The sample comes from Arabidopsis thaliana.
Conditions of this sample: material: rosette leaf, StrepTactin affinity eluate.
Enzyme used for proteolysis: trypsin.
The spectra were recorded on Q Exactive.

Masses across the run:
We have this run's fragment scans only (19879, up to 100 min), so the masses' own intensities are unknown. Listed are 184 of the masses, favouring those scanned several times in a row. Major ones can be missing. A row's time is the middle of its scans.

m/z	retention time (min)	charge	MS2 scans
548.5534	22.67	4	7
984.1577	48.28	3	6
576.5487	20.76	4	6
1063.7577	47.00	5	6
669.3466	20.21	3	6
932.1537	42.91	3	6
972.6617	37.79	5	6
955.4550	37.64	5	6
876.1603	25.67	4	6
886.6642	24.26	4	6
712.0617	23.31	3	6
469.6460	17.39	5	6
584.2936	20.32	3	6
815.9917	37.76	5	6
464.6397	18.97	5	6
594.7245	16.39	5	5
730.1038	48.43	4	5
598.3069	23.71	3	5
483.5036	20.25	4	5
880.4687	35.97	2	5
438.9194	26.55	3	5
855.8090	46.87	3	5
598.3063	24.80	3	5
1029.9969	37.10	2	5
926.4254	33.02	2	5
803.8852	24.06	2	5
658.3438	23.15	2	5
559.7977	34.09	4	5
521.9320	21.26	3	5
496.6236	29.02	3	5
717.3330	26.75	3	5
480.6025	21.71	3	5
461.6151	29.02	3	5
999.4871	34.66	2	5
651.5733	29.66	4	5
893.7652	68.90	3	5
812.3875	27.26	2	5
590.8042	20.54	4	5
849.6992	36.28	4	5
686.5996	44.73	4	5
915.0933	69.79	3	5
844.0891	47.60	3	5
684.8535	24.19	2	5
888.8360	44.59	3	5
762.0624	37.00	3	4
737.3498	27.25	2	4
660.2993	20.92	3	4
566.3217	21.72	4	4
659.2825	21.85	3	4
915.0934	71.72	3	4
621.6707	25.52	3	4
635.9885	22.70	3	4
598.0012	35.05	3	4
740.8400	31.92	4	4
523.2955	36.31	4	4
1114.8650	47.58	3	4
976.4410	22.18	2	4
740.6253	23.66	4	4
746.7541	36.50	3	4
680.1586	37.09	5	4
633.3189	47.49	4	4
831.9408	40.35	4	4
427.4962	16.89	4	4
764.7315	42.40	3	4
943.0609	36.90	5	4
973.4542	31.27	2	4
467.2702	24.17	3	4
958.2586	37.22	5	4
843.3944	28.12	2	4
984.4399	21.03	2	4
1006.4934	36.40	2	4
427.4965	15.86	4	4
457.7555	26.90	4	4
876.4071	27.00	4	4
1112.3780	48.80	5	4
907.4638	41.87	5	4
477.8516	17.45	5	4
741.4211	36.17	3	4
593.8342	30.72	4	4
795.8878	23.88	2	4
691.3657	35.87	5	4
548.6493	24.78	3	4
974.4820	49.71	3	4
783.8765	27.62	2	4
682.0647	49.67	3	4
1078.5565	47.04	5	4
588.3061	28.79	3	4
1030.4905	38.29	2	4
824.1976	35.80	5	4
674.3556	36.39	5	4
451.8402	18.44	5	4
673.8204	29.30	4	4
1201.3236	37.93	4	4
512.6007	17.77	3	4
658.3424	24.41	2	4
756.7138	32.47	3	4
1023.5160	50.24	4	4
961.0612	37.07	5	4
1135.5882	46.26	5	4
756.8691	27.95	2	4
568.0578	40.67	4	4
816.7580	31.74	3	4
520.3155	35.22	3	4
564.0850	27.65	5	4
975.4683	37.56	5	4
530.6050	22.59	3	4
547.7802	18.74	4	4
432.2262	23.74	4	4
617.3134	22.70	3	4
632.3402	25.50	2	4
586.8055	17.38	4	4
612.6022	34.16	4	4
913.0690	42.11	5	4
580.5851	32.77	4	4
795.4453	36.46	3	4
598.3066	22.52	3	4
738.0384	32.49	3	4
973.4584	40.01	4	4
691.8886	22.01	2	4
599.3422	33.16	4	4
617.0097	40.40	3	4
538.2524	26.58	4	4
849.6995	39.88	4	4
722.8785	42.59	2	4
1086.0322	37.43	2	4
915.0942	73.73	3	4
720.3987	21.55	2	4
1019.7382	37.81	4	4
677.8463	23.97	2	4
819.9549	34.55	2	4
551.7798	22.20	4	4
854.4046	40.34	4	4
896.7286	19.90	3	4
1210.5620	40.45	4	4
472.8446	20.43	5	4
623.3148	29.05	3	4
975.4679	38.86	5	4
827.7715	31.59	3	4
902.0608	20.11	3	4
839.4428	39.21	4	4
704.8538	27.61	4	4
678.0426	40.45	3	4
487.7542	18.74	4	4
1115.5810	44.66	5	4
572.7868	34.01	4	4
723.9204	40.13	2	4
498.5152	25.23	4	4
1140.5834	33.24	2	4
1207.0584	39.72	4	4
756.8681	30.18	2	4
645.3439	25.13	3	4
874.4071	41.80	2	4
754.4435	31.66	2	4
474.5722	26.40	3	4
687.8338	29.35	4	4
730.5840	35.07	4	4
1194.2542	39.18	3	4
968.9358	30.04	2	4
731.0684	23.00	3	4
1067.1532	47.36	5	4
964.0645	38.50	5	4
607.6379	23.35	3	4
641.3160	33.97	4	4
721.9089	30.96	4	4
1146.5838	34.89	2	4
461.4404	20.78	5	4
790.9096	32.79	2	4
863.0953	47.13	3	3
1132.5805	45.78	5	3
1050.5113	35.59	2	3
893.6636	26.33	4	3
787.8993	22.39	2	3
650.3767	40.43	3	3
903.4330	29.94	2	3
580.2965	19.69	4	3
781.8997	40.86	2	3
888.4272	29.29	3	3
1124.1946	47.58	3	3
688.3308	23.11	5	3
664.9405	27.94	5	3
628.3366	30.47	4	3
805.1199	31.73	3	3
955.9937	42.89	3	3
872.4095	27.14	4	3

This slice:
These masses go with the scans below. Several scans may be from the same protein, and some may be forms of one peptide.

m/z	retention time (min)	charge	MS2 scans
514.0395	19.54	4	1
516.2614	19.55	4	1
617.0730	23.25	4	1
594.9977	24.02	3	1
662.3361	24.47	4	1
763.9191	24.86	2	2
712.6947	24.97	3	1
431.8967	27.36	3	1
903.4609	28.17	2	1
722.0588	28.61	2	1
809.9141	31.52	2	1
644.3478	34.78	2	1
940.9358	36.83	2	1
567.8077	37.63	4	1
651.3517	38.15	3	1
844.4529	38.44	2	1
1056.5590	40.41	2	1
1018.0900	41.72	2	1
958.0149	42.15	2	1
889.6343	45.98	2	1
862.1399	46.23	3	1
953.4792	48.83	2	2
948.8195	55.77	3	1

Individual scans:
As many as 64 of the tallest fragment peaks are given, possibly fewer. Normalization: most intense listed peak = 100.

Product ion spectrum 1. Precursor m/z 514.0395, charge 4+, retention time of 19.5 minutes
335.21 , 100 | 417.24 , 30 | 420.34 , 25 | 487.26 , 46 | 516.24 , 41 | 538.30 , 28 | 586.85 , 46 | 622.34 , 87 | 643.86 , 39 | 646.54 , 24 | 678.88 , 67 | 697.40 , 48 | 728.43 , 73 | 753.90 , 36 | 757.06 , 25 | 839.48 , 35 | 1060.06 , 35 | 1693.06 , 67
Best candidate: TEKQPILSGDKQPTLAAAGK [high]
From: SIT4 phosphatase-associated family protein (At3g45190, F4J5I0)
Assignments: 417.24 = y5 | 487.26 = b4 | 622.34 = y13++ | 678.88 = y14++ | 697.40 = b6 | 728.43 = y8 | 753.90 = b14-NH3++ | 839.48 = y9-NH3

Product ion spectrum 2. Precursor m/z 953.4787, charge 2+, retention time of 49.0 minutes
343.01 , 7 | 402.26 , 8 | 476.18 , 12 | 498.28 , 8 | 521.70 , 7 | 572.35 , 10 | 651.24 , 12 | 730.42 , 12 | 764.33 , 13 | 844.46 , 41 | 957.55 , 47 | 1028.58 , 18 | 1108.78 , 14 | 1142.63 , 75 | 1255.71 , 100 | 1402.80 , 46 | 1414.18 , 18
Best candidate: SDDWFLNALNSAGLLNR [very high]
From: Expressed protein (PDE331, Q9ZU48)
Assignments: 572.35 = y5 | 651.24 = b5 | 730.42 = y7 | 764.33 = b6 | 844.46 = y8 | 957.55 = y9 | 1028.58 = y10 | 1142.63 = y11 | 1255.71 = y12

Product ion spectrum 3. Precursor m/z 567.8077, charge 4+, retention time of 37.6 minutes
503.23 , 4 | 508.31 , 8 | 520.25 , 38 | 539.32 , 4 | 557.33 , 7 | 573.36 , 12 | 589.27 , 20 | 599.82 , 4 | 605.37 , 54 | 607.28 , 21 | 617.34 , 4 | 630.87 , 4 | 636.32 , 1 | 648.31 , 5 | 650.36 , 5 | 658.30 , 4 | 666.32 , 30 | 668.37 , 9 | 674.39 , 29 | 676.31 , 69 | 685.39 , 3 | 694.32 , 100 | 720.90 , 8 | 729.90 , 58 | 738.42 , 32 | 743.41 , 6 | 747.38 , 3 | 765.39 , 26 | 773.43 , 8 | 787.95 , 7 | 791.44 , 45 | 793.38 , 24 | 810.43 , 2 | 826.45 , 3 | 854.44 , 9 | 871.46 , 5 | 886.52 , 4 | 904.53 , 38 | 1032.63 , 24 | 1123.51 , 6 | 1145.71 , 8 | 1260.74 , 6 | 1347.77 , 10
Best candidate: RFTDSSVQSDIKLWPFTLK [very high]
From: Heat shock 70 kDa protein 3 (HSP70-3, O65719)
Assignments: 503.23 = b4-NH3 | 508.31 = y4 | 520.25 = b4 | 573.36 = y9++ | 589.27 = b5-H2O | 605.37 = y5 | 607.28 = b5 | 630.87 = y10++ | 666.32 = a6 | 674.39 = y11++ | 676.31 = b6-H2O | 694.32 = b6 | 729.90 = y12-NH3++ | 738.42 = y12++ | 765.39 = a7 | 773.43 = y6-H2O | 787.95 = y13++ | 791.44 = y6 | 793.38 = b7 | 886.52 = y7-H2O | 904.53 = y7 | 1032.63 = y8 | 1123.51 = b10 | 1145.71 = y9 | 1260.74 = y10 | 1347.77 = y11

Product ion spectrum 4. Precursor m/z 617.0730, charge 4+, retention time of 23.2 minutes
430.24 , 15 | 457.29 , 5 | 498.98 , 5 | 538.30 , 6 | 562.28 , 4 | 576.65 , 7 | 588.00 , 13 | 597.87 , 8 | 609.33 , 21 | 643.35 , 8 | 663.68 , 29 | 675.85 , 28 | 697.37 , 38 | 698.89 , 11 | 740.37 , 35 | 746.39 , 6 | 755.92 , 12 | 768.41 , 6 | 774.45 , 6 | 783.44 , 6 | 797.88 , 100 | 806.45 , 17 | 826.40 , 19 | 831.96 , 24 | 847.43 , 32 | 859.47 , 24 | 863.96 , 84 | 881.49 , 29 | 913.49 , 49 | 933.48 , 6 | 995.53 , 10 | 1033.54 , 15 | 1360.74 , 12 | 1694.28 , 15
Best candidate: FDITYVDTNSDKKRPIM[+15.9949]IHR [high]
From: Threonine--tRNA ligase, chloroplastic/mitochondrial 2 (EMB2761, F4IFC5)
Assignments: 597.87 = y9++ | 609.33 = y15+++ | 663.68 = y16+++ | 697.37 = y17+++ | 698.89 = y11++ | 755.92 = y12++ | 774.45 = y13-CH4SO++ | 806.45 = y13++ | 831.96 = y14-CH4SO++ | 863.96 = y14++ | 881.49 = y15-CH4SO++ | 913.49 = y15++

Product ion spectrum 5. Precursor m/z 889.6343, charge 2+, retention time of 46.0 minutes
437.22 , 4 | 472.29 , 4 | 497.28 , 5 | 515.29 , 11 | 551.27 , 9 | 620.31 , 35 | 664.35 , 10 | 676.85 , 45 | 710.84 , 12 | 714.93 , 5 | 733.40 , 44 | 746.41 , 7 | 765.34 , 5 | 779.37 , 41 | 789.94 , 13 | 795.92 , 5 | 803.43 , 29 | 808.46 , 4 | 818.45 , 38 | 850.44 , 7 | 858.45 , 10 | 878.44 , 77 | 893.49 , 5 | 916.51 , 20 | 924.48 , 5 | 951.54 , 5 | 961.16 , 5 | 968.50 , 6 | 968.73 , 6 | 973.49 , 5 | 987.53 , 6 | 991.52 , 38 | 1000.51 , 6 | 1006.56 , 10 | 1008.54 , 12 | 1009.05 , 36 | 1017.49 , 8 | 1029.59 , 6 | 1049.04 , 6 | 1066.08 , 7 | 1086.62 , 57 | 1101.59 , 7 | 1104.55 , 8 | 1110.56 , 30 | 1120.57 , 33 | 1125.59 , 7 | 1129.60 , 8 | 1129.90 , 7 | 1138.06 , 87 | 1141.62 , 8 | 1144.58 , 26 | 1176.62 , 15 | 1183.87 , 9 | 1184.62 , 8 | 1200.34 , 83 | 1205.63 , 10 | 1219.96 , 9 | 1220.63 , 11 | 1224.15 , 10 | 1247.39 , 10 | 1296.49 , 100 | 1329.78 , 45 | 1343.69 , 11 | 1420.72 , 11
Best candidate: no reliable match
Seems to contain ions of: RLGHNFVGTEQILLGLIGEGTGIAAK, charge 3, m/z 888.83; its peaks: 746.41 = y8 | 803.43 = y9 | 916.51 = y10 | 1029.59 = y11 | 1086.62 = y12

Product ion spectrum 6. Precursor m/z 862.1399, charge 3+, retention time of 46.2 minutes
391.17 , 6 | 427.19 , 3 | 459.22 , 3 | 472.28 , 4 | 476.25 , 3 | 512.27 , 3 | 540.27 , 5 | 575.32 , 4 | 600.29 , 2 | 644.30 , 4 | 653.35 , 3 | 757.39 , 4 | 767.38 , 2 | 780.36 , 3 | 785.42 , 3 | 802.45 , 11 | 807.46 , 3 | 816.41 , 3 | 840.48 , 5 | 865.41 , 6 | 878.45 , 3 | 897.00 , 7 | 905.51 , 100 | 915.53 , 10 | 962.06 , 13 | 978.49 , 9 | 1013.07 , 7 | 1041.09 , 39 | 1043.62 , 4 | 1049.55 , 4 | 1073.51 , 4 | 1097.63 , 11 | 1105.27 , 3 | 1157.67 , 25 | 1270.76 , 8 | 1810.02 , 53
Best candidate: FGGELGTIPVDDLINKINIAVETR [high]
From: Threonine--tRNA ligase, chloroplastic/mitochondrial 2 (EMB2761, F4IFC5)
Assignments: 391.17 = b4 | 427.19 = internal-PVDD | 540.27 = internal-PVDDL | 575.32 = y5 | 644.30 = b7-H2O | 653.35 = internal-PVDDLI | 757.39 = b8-H2O | 785.42 = y7-NH3 | 802.45 = y7 | 807.46 = y14++ | 897.00 = y16-NH3++ | 905.51 = y16++ | 915.53 = y8 | 962.06 = y17++ | 1041.09 = b20++ | 1043.62 = y9 | 1097.63 = y20++ | 1157.67 = y10 | 1270.76 = y11 | 1810.02 = y16

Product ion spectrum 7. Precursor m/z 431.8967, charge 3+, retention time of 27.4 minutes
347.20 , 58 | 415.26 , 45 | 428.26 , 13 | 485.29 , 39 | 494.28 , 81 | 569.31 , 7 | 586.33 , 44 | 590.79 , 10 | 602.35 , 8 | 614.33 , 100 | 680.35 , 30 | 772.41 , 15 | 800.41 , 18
Best candidate: RLSAGEWFTAR [very high]
From: Serine/threonine-protein phosphatase 2A 65 kDa regulatory subunit A gamma isoform (PP2AA3, Q38951)
Assignments: 347.20 = y3 | 428.26 = b4 | 485.29 = b5 | 494.28 = y4 | 586.33 = a6 | 614.33 = b6 | 680.35 = y5 | 772.41 = a7 | 800.41 = b7

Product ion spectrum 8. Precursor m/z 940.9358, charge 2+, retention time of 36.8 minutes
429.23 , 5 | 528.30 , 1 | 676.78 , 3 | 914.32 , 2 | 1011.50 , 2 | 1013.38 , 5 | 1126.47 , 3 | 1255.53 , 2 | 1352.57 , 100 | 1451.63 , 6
Best candidate: unidentified

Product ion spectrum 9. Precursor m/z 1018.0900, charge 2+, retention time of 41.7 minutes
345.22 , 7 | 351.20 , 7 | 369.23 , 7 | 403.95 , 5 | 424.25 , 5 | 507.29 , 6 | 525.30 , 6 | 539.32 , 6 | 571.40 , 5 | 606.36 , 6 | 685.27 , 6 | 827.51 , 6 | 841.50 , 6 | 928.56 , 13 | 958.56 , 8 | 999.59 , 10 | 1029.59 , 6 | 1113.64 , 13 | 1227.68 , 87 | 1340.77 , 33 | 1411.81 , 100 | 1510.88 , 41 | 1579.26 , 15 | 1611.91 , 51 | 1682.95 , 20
Best candidate: GVPVATVAINNATNAALLAVR [very high]
From: phosphoribosylaminoimidazole carboxylase (At2g37690, O80937)
Assignments: 424.25 = b5 | 507.29 = b6-H2O | 525.30 = b6 | 539.32 = internal-PVATVA | 571.40 = y5 | 606.36 = b7-H2O | 827.51 = y8 | 928.56 = y9 | 999.59 = y10 | 1113.64 = y11 | 1227.68 = y12 | 1340.77 = y13 | 1411.81 = y14 | 1510.88 = y15 | 1611.91 = y16 | 1682.95 = y17

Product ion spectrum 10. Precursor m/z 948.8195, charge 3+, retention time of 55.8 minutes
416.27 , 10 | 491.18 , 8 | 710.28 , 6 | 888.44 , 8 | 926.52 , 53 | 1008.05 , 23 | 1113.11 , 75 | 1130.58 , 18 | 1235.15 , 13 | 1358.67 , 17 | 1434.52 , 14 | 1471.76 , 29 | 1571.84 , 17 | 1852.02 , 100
Best candidate: [+42.0106]-SM[+15.9949]VDEPLYPIAVLIDELKNDDIQR [high]
From: Serine/threonine-protein phosphatase 2A 65 kDa regulatory subunit A gamma isoform (PP2AA3, Q38951)
Assignments: 416.27 = y3 | 491.18 = b4 | 888.44 = y7 | 926.52 = y16++ | 1008.05 = y17++ | 1113.11 = y19++ | 1130.58 = y9 | 1235.15 = y21++ | 1358.67 = y11 | 1471.76 = y12 | 1852.02 = y16

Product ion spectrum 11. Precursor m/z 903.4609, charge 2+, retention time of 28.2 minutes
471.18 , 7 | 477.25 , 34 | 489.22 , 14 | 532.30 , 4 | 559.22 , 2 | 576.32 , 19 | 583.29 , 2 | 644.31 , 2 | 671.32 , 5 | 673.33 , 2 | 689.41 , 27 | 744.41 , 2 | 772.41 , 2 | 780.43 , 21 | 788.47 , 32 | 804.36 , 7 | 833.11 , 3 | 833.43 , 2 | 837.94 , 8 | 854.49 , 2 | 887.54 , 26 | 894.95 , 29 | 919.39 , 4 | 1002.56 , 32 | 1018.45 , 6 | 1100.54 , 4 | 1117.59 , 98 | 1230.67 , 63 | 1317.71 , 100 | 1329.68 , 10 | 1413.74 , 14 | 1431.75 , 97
Best candidate: MDKNSIDDVVLVGGSTR [very high]
From: Heat shock 70 kDa protein 3 (HSP70-3, O65719)
Assignments: 477.25 = y5 | 489.22 = b4 | 559.22 = b5-NH3 | 576.32 = y6 | 671.32 = b6-H2O | 689.41 = y7 | 780.43 = y15++ | 788.47 = y8 | 804.36 = b7 | 837.94 = y16++ | 887.54 = y9 | 894.95 = prec-NH3++ | 919.39 = b8 | 1002.56 = y10 | 1018.45 = b9 | 1117.59 = y11 | 1230.67 = y12 | 1317.71 = y13 | 1329.68 = b12 | 1413.74 = y14-H2O | 1431.75 = y14

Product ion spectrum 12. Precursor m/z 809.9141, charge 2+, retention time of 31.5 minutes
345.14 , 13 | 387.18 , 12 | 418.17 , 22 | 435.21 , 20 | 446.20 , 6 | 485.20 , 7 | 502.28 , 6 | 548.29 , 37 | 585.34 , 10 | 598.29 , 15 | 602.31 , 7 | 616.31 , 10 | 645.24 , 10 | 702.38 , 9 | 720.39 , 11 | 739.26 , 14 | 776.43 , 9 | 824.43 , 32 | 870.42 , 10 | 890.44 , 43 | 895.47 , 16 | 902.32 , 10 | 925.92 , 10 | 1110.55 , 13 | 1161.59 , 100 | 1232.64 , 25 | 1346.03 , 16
Best candidate: IGDTAGTIDNIIQC[+57.0215]K [high]
From: ATP-citrate synthase beta chain protein 1 (ACLB-1, Q9C522) (or a close relative)
Assignments: 387.18 = b4 | 418.17 = y3-NH3 | 435.21 = y3 | 502.28 = y8++ | 548.29 = y4 | 598.29 = b7-H2O | 616.31 = b7 | 890.44 = y7 | 1161.59 = y10 | 1232.64 = y11

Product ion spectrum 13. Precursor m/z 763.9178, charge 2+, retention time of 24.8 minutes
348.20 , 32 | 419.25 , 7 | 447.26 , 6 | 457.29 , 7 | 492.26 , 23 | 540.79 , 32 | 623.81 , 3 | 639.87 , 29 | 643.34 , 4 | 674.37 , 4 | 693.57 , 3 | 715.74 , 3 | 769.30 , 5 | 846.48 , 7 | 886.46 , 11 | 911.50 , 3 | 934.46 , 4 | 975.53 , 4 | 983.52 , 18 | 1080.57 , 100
Best candidate: YLAVPPPDTVQQAK [high]
From: SNF1-related protein kinase catalytic subunit alpha KIN10 (KIN10, Q38997)
Assignments: 348.20 = b3 | 447.26 = b4 | 492.26 = y9++ | 540.79 = y10++ | 886.46 = y8 | 983.52 = y9 | 1080.57 = y10

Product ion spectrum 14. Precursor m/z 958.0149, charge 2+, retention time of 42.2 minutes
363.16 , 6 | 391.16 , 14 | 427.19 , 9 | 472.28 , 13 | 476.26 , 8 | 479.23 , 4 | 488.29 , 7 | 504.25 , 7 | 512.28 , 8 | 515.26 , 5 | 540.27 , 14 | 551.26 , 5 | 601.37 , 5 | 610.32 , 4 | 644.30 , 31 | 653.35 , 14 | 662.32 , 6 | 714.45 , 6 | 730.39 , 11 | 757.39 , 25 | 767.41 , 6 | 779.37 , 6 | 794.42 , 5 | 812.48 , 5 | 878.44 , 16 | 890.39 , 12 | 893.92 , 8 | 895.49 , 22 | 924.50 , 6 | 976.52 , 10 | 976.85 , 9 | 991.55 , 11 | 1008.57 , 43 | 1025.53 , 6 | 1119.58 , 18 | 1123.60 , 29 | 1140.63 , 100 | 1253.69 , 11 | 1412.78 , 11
Compared with scan 6, this peptide measures about 669.38 Da lighter. The peaks in common include scan 6's b4. Shifted by that mass: that scan's y10 to 488.29 (y4 here), y11 to 601.37 (y5 here), y16 to 1140.63 (y10 here).
Best candidate: FGGELGTIPVDDLINKIN [high]
From: Threonine--tRNA ligase, chloroplastic/mitochondrial 2 (EMB2761, F4IFC5)
Assignments: 363.16 = a4 | 391.16 = b4 | 476.26 = a5 | 488.29 = y4 | 504.25 = b5 | 601.37 = y5 | 644.30 = b7-H2O | 653.35 = internal-PVDDLI | 662.32 = b7 | 714.45 = y6 | 757.39 = b8-H2O | 1123.60 = y10-NH3 | 1140.63 = y10 | 1253.69 = y11

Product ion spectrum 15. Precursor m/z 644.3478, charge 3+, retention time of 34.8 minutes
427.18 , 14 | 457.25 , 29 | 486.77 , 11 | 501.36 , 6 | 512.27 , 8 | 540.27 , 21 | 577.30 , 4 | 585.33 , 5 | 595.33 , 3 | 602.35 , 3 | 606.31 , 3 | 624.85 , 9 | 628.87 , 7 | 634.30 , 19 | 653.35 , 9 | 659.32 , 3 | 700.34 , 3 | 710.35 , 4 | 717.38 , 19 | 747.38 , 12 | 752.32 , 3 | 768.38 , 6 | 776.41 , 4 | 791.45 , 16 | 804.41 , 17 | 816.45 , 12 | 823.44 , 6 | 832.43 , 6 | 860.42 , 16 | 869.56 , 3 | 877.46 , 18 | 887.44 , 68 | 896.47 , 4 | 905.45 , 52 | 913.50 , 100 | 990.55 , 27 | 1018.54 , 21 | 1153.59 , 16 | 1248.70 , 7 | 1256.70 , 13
Best candidate: SRFGGELGTIPVDDLINK [high]
From: Threonine--tRNA ligase, chloroplastic/mitochondrial 2 (EMB2761, F4IFC5)
Assignments: 457.25 = y8++ | 540.27 = internal-PVDDL | 585.33 = y5-NH3 | 602.35 = y5 | 634.30 = b6 | 653.35 = internal-PVDDLI | 717.38 = y6 | 747.38 = b7 | 776.41 = a8 | 804.41 = b8 | 816.45 = y7 | 877.46 = a9 | 887.44 = b9-H2O | 896.47 = y8-NH3 | 905.45 = b9 | 913.50 = y8 | 990.55 = a10 | 1018.54 = b10

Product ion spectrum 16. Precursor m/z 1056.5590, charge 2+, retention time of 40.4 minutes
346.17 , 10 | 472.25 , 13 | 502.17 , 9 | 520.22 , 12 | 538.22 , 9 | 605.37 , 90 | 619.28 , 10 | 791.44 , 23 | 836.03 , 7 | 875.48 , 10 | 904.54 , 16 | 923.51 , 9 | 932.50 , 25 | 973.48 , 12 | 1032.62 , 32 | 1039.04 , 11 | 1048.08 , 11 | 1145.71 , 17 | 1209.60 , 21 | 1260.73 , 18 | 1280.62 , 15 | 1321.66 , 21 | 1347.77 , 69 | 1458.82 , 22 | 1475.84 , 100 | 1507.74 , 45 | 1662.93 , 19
Against scan 3, this peptide measures about 156.10 Da lighter. The peaks in common include that scan's y5, y6, y7, y8, y9, y10 and y11. Moved by the same mass: that scan's b6 to 538.22 (b5 here).
Best candidate: FTDSSVQSDIKLWPFTLK [very high]
From: Heat shock 70 kDa protein 3 (HSP70-3, O65719)
Assignments: 538.22 = b5 | 605.37 = y5 | 619.28 = b6-H2O | 791.44 = y6 | 904.54 = y7 | 923.51 = y16-H2O++ | 932.50 = y16++ | 1032.62 = y8 | 1145.71 = y9 | 1260.73 = y10 | 1321.66 = b12 | 1347.77 = y11 | 1458.82 = y12-NH3 | 1475.84 = y12 | 1507.74 = b13

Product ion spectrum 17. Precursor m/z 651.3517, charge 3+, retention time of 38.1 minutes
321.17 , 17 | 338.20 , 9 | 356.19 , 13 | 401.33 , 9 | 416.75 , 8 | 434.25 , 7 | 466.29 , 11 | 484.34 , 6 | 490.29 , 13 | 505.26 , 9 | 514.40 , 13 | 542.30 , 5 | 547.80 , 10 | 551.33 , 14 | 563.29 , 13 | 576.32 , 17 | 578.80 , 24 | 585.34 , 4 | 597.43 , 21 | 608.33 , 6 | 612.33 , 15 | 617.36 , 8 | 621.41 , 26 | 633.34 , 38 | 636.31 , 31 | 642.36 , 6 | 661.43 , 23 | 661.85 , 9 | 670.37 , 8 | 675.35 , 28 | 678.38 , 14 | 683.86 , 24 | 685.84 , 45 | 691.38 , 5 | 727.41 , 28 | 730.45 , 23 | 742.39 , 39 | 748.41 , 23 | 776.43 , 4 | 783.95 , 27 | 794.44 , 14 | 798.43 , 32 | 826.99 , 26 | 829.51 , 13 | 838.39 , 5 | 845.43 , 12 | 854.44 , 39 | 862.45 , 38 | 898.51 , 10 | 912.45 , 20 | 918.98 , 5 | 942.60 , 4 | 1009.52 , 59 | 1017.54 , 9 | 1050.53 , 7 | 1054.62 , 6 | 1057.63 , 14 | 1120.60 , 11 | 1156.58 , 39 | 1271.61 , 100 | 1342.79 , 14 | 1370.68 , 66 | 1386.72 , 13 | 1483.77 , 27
Best candidate: VQQLLVDFFNGKELC[+71.0371]K [moderate]
From: Heat shock 70 kDa protein 3 (HSP70-3, O65719), if the peptide is right
Assignments: 356.19 = b3 | 434.25 = y3 | 505.26 = y8++ | 563.29 = y4 | 578.80 = y9++ | 636.31 = y10++ | 685.84 = y11++ | 691.38 = y5 | 742.39 = y12++ | 748.41 = y6 | 845.43 = y7-NH3 | 854.44 = y14-NH3++ | 862.45 = y7 | 1009.52 = y8 | 1156.58 = y9 | 1271.61 = y10 | 1370.68 = y11 | 1483.77 = y12

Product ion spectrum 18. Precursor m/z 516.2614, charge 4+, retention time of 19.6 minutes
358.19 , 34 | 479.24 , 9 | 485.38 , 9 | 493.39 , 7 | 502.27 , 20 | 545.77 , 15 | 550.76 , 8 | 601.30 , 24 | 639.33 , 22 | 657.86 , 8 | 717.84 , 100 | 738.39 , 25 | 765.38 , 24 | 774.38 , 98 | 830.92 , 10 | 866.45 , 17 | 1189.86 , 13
Best candidate: LQC[+57.0215]ILSEQSHQVHETPR [very high]
From: phosphoribosylaminoimidazole carboxylase (At2g37690, O80937)
Assignments: 502.27 = y4 | 545.77 = y9++ | 601.30 = y10-NH3++ | 639.33 = y5 | 717.84 = y12++ | 738.39 = y6 | 765.38 = y13-H2O++ | 774.38 = y13++ | 830.92 = y14++ | 866.45 = y7

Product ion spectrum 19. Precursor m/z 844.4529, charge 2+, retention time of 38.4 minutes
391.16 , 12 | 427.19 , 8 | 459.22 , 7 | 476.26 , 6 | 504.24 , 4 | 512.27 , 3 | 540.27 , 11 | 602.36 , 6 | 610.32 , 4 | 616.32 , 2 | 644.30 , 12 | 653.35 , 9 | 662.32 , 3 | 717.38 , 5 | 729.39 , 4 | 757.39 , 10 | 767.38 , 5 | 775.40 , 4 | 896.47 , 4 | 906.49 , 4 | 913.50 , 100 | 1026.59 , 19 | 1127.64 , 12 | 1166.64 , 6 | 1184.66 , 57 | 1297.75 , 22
Relative to scan 14, this peptide measures about 227.12 Da lighter. Shared peaks include that scan's b4, b5 and b7. Shifted by that mass: scan 14's y10 to 913.50 (y8 here), y11 to 1026.59 (y9 here).
Best candidate: FGGELGTIPVDDLINK [high]
From: Threonine--tRNA ligase, chloroplastic/mitochondrial 2 (EMB2761, F4IFC5)
Assignments: 391.16 = b4 | 427.19 = internal-PVDD | 476.26 = a5 | 504.24 = b5 | 540.27 = internal-PVDDL | 602.36 = y5 | 644.30 = b7-H2O | 653.35 = internal-PVDDLI | 662.32 = b7 | 717.38 = y6 | 757.39 = b8-H2O | 775.40 = b8 | 896.47 = y8-NH3 | 913.50 = y8 | 1026.59 = y9 | 1127.64 = y10 | 1166.64 = y11-H2O | 1184.66 = y11 | 1297.75 = y12

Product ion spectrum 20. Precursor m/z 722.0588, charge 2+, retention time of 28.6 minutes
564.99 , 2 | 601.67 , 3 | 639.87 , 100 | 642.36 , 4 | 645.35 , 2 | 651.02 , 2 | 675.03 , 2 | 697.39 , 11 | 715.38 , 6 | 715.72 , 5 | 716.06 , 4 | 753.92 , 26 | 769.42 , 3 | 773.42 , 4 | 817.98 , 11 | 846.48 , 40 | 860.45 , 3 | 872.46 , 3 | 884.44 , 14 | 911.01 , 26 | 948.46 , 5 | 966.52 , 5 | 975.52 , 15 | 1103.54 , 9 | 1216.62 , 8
Best candidate: no reliable match

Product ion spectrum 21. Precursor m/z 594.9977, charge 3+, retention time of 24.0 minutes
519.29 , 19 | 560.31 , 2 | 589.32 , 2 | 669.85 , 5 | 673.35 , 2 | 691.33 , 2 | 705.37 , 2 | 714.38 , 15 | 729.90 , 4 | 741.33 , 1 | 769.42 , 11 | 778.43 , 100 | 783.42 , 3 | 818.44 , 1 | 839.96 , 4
Best candidate: NLPLLREEVSREEAK [high]
From: Threonine--tRNA ligase, chloroplastic/mitochondrial 2 (EMB2761, F4IFC5)
Assignments: 589.32 = prec-NH3+++ | 673.35 = y11++ | 729.90 = y12++ | 769.42 = y13-H2O++ | 778.43 = y13++ | 783.42 = b13++ | 818.44 = y7

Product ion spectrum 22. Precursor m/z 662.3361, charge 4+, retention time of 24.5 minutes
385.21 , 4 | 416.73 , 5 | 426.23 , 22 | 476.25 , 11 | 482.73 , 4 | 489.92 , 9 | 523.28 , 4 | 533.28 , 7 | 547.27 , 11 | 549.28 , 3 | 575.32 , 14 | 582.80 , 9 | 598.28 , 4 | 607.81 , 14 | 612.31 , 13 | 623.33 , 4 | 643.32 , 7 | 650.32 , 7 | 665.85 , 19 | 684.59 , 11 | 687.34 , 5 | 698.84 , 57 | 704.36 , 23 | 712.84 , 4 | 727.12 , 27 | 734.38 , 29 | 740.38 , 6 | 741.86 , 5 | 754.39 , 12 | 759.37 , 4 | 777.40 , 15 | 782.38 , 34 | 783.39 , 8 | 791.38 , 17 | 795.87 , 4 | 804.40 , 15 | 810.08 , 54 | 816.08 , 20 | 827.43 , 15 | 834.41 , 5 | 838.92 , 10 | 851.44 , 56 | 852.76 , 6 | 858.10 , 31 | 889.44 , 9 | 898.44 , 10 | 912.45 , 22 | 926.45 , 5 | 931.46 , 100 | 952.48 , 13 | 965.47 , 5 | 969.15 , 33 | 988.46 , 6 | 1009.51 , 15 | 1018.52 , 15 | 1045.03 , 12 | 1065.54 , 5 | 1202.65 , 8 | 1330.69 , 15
Best candidate: SLVAYHEVGHAVC[+57.0215]GTLTPGHDAVQK [high]
From: ATP-dependent zinc metalloprotease FTSH 2, chloroplastic (FTSH2, O80860)
Assignments: 426.23 = y8++ | 533.28 = y10++ | 547.27 = b10++ | 582.80 = b11++ | 612.31 = y23++++ | 623.33 = b12-H2O++ | 741.86 = y14++ | 754.39 = y7 | 759.37 = y21+++ | 777.40 = y15++ | 782.38 = b7-H2O | 791.38 = b15++ | 816.08 = y23+++ | 834.41 = y8-NH3 | 838.92 = b16-H2O++ | 851.44 = y8 | 889.44 = b17-H2O++ | 898.44 = b17++ | 952.48 = y9

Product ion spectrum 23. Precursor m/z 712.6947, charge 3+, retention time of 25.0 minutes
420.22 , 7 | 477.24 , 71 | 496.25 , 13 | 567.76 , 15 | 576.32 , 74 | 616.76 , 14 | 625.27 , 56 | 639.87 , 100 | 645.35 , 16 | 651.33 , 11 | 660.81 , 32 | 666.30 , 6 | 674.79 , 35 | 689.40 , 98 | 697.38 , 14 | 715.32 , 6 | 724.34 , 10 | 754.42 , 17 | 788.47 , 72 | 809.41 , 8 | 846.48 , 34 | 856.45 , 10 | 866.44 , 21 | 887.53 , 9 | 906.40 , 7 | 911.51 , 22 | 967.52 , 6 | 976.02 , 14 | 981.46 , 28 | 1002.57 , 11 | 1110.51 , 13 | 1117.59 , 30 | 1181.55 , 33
Against scan 11, this peptide measures about 330.16 Da heavier. Recurring here: scan 11's y5, y6, y7, y8, y9, y10 and y11.
Best candidate: DAKM[+15.9949]DKNSIDDVVLVGGSTR [very high]
From: Heat shock 70 kDa protein 3 (HSP70-3, O65719)
Assignments: 420.22 = y4 | 477.24 = y5 | 567.76 = b10++ | 576.32 = y6 | 616.76 = b11-NH3++ | 625.27 = b11++ | 666.30 = b12-NH3++ | 689.40 = y7 | 724.34 = b13++ | 788.47 = y8 | 887.53 = y9 | 906.40 = b8 | 1002.57 = y10 | 1117.59 = y11

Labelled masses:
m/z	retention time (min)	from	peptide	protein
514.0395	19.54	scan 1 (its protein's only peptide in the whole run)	TEKQPILSGDKQPTLAAAGK	SIT4 phosphatase-associated family protein (F4J5I0) (rests on one peptide)
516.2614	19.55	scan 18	LQC[+57.0215]ILSEQSHQVHETPR	phosphoribosylaminoimidazole carboxylase (O80937)
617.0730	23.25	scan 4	FDITYVDTNSDKKRPIM[+15.9949]IHR	EMB2761
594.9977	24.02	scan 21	NLPLLREEVSREEAK	EMB2761
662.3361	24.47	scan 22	SLVAYHEVGHAVC[+57.0215]GTLTPGHDAVQK	FTSH2
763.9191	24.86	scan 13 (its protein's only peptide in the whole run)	YLAVPPPDTVQQAK	KIN10 (rests on one peptide)
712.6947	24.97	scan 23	DAKM[+15.9949]DKNSIDDVVLVGGSTR	HSP70-3
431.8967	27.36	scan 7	RLSAGEWFTAR	PP2AA3
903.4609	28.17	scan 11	MDKNSIDDVVLVGGSTR	HSP70-3
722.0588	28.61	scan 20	no label	-
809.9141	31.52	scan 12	IGDTAGTIDNIIQC[+57.0215]K	ACLB-1 (or a close relative)
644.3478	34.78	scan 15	SRFGGELGTIPVDDLINK	EMB2761
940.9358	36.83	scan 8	no label	-
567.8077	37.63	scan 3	RFTDSSVQSDIKLWPFTLK	HSP70-3
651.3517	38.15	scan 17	VQQLLVDFFNGKELC[+71.0371]K (uncertain)	HSP70-3, if the peptide is right
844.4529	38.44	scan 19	FGGELGTIPVDDLINK	EMB2761
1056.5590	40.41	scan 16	FTDSSVQSDIKLWPFTLK	HSP70-3
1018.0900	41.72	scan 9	GVPVATVAINNATNAALLAVR	phosphoribosylaminoimidazole carboxylase (O80937)
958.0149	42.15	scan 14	FGGELGTIPVDDLINKIN	EMB2761
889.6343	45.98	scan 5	no label	-
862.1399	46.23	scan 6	FGGELGTIPVDDLINKINIAVETR	EMB2761
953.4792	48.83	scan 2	SDDWFLNALNSAGLLNR	PDE331
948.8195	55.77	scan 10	[+42.0106]-SM[+15.9949]VDEPLYPIAVLIDELKNDDIQR	PP2AA3

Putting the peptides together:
- Scans 3, 11, 16 and 23: 4 peptides of Heat shock 70 kDa protein 3 (HSP70-3, O65719). These scans cover residues 80-98 and 329-348 of its 649 residues. Scan 17 may belong here too.
- Scans 4, 6, 14, 15, 19 and 21: 6 peptides of Threonine--tRNA ligase, chloroplastic/mitochondrial 2 (EMB2761, F4IFC5). These scans cover residues 141-155, 506-525 and 622-647 of its 650 residues.
- Scans 7 and 10: 2 peptides of Serine/threonine-protein phosphatase 2A 65 kDa regulatory subunit A gamma isoform (PP2AA3, Q38951). These scans cover residues 2-25 and 132-142 of its 587 residues.
- Scans 9 and 18: 2 peptides of phosphoribosylaminoimidazole carboxylase (At2g37690, O80937). These scans cover residues 463-479 and 583-603 of its 645 residues.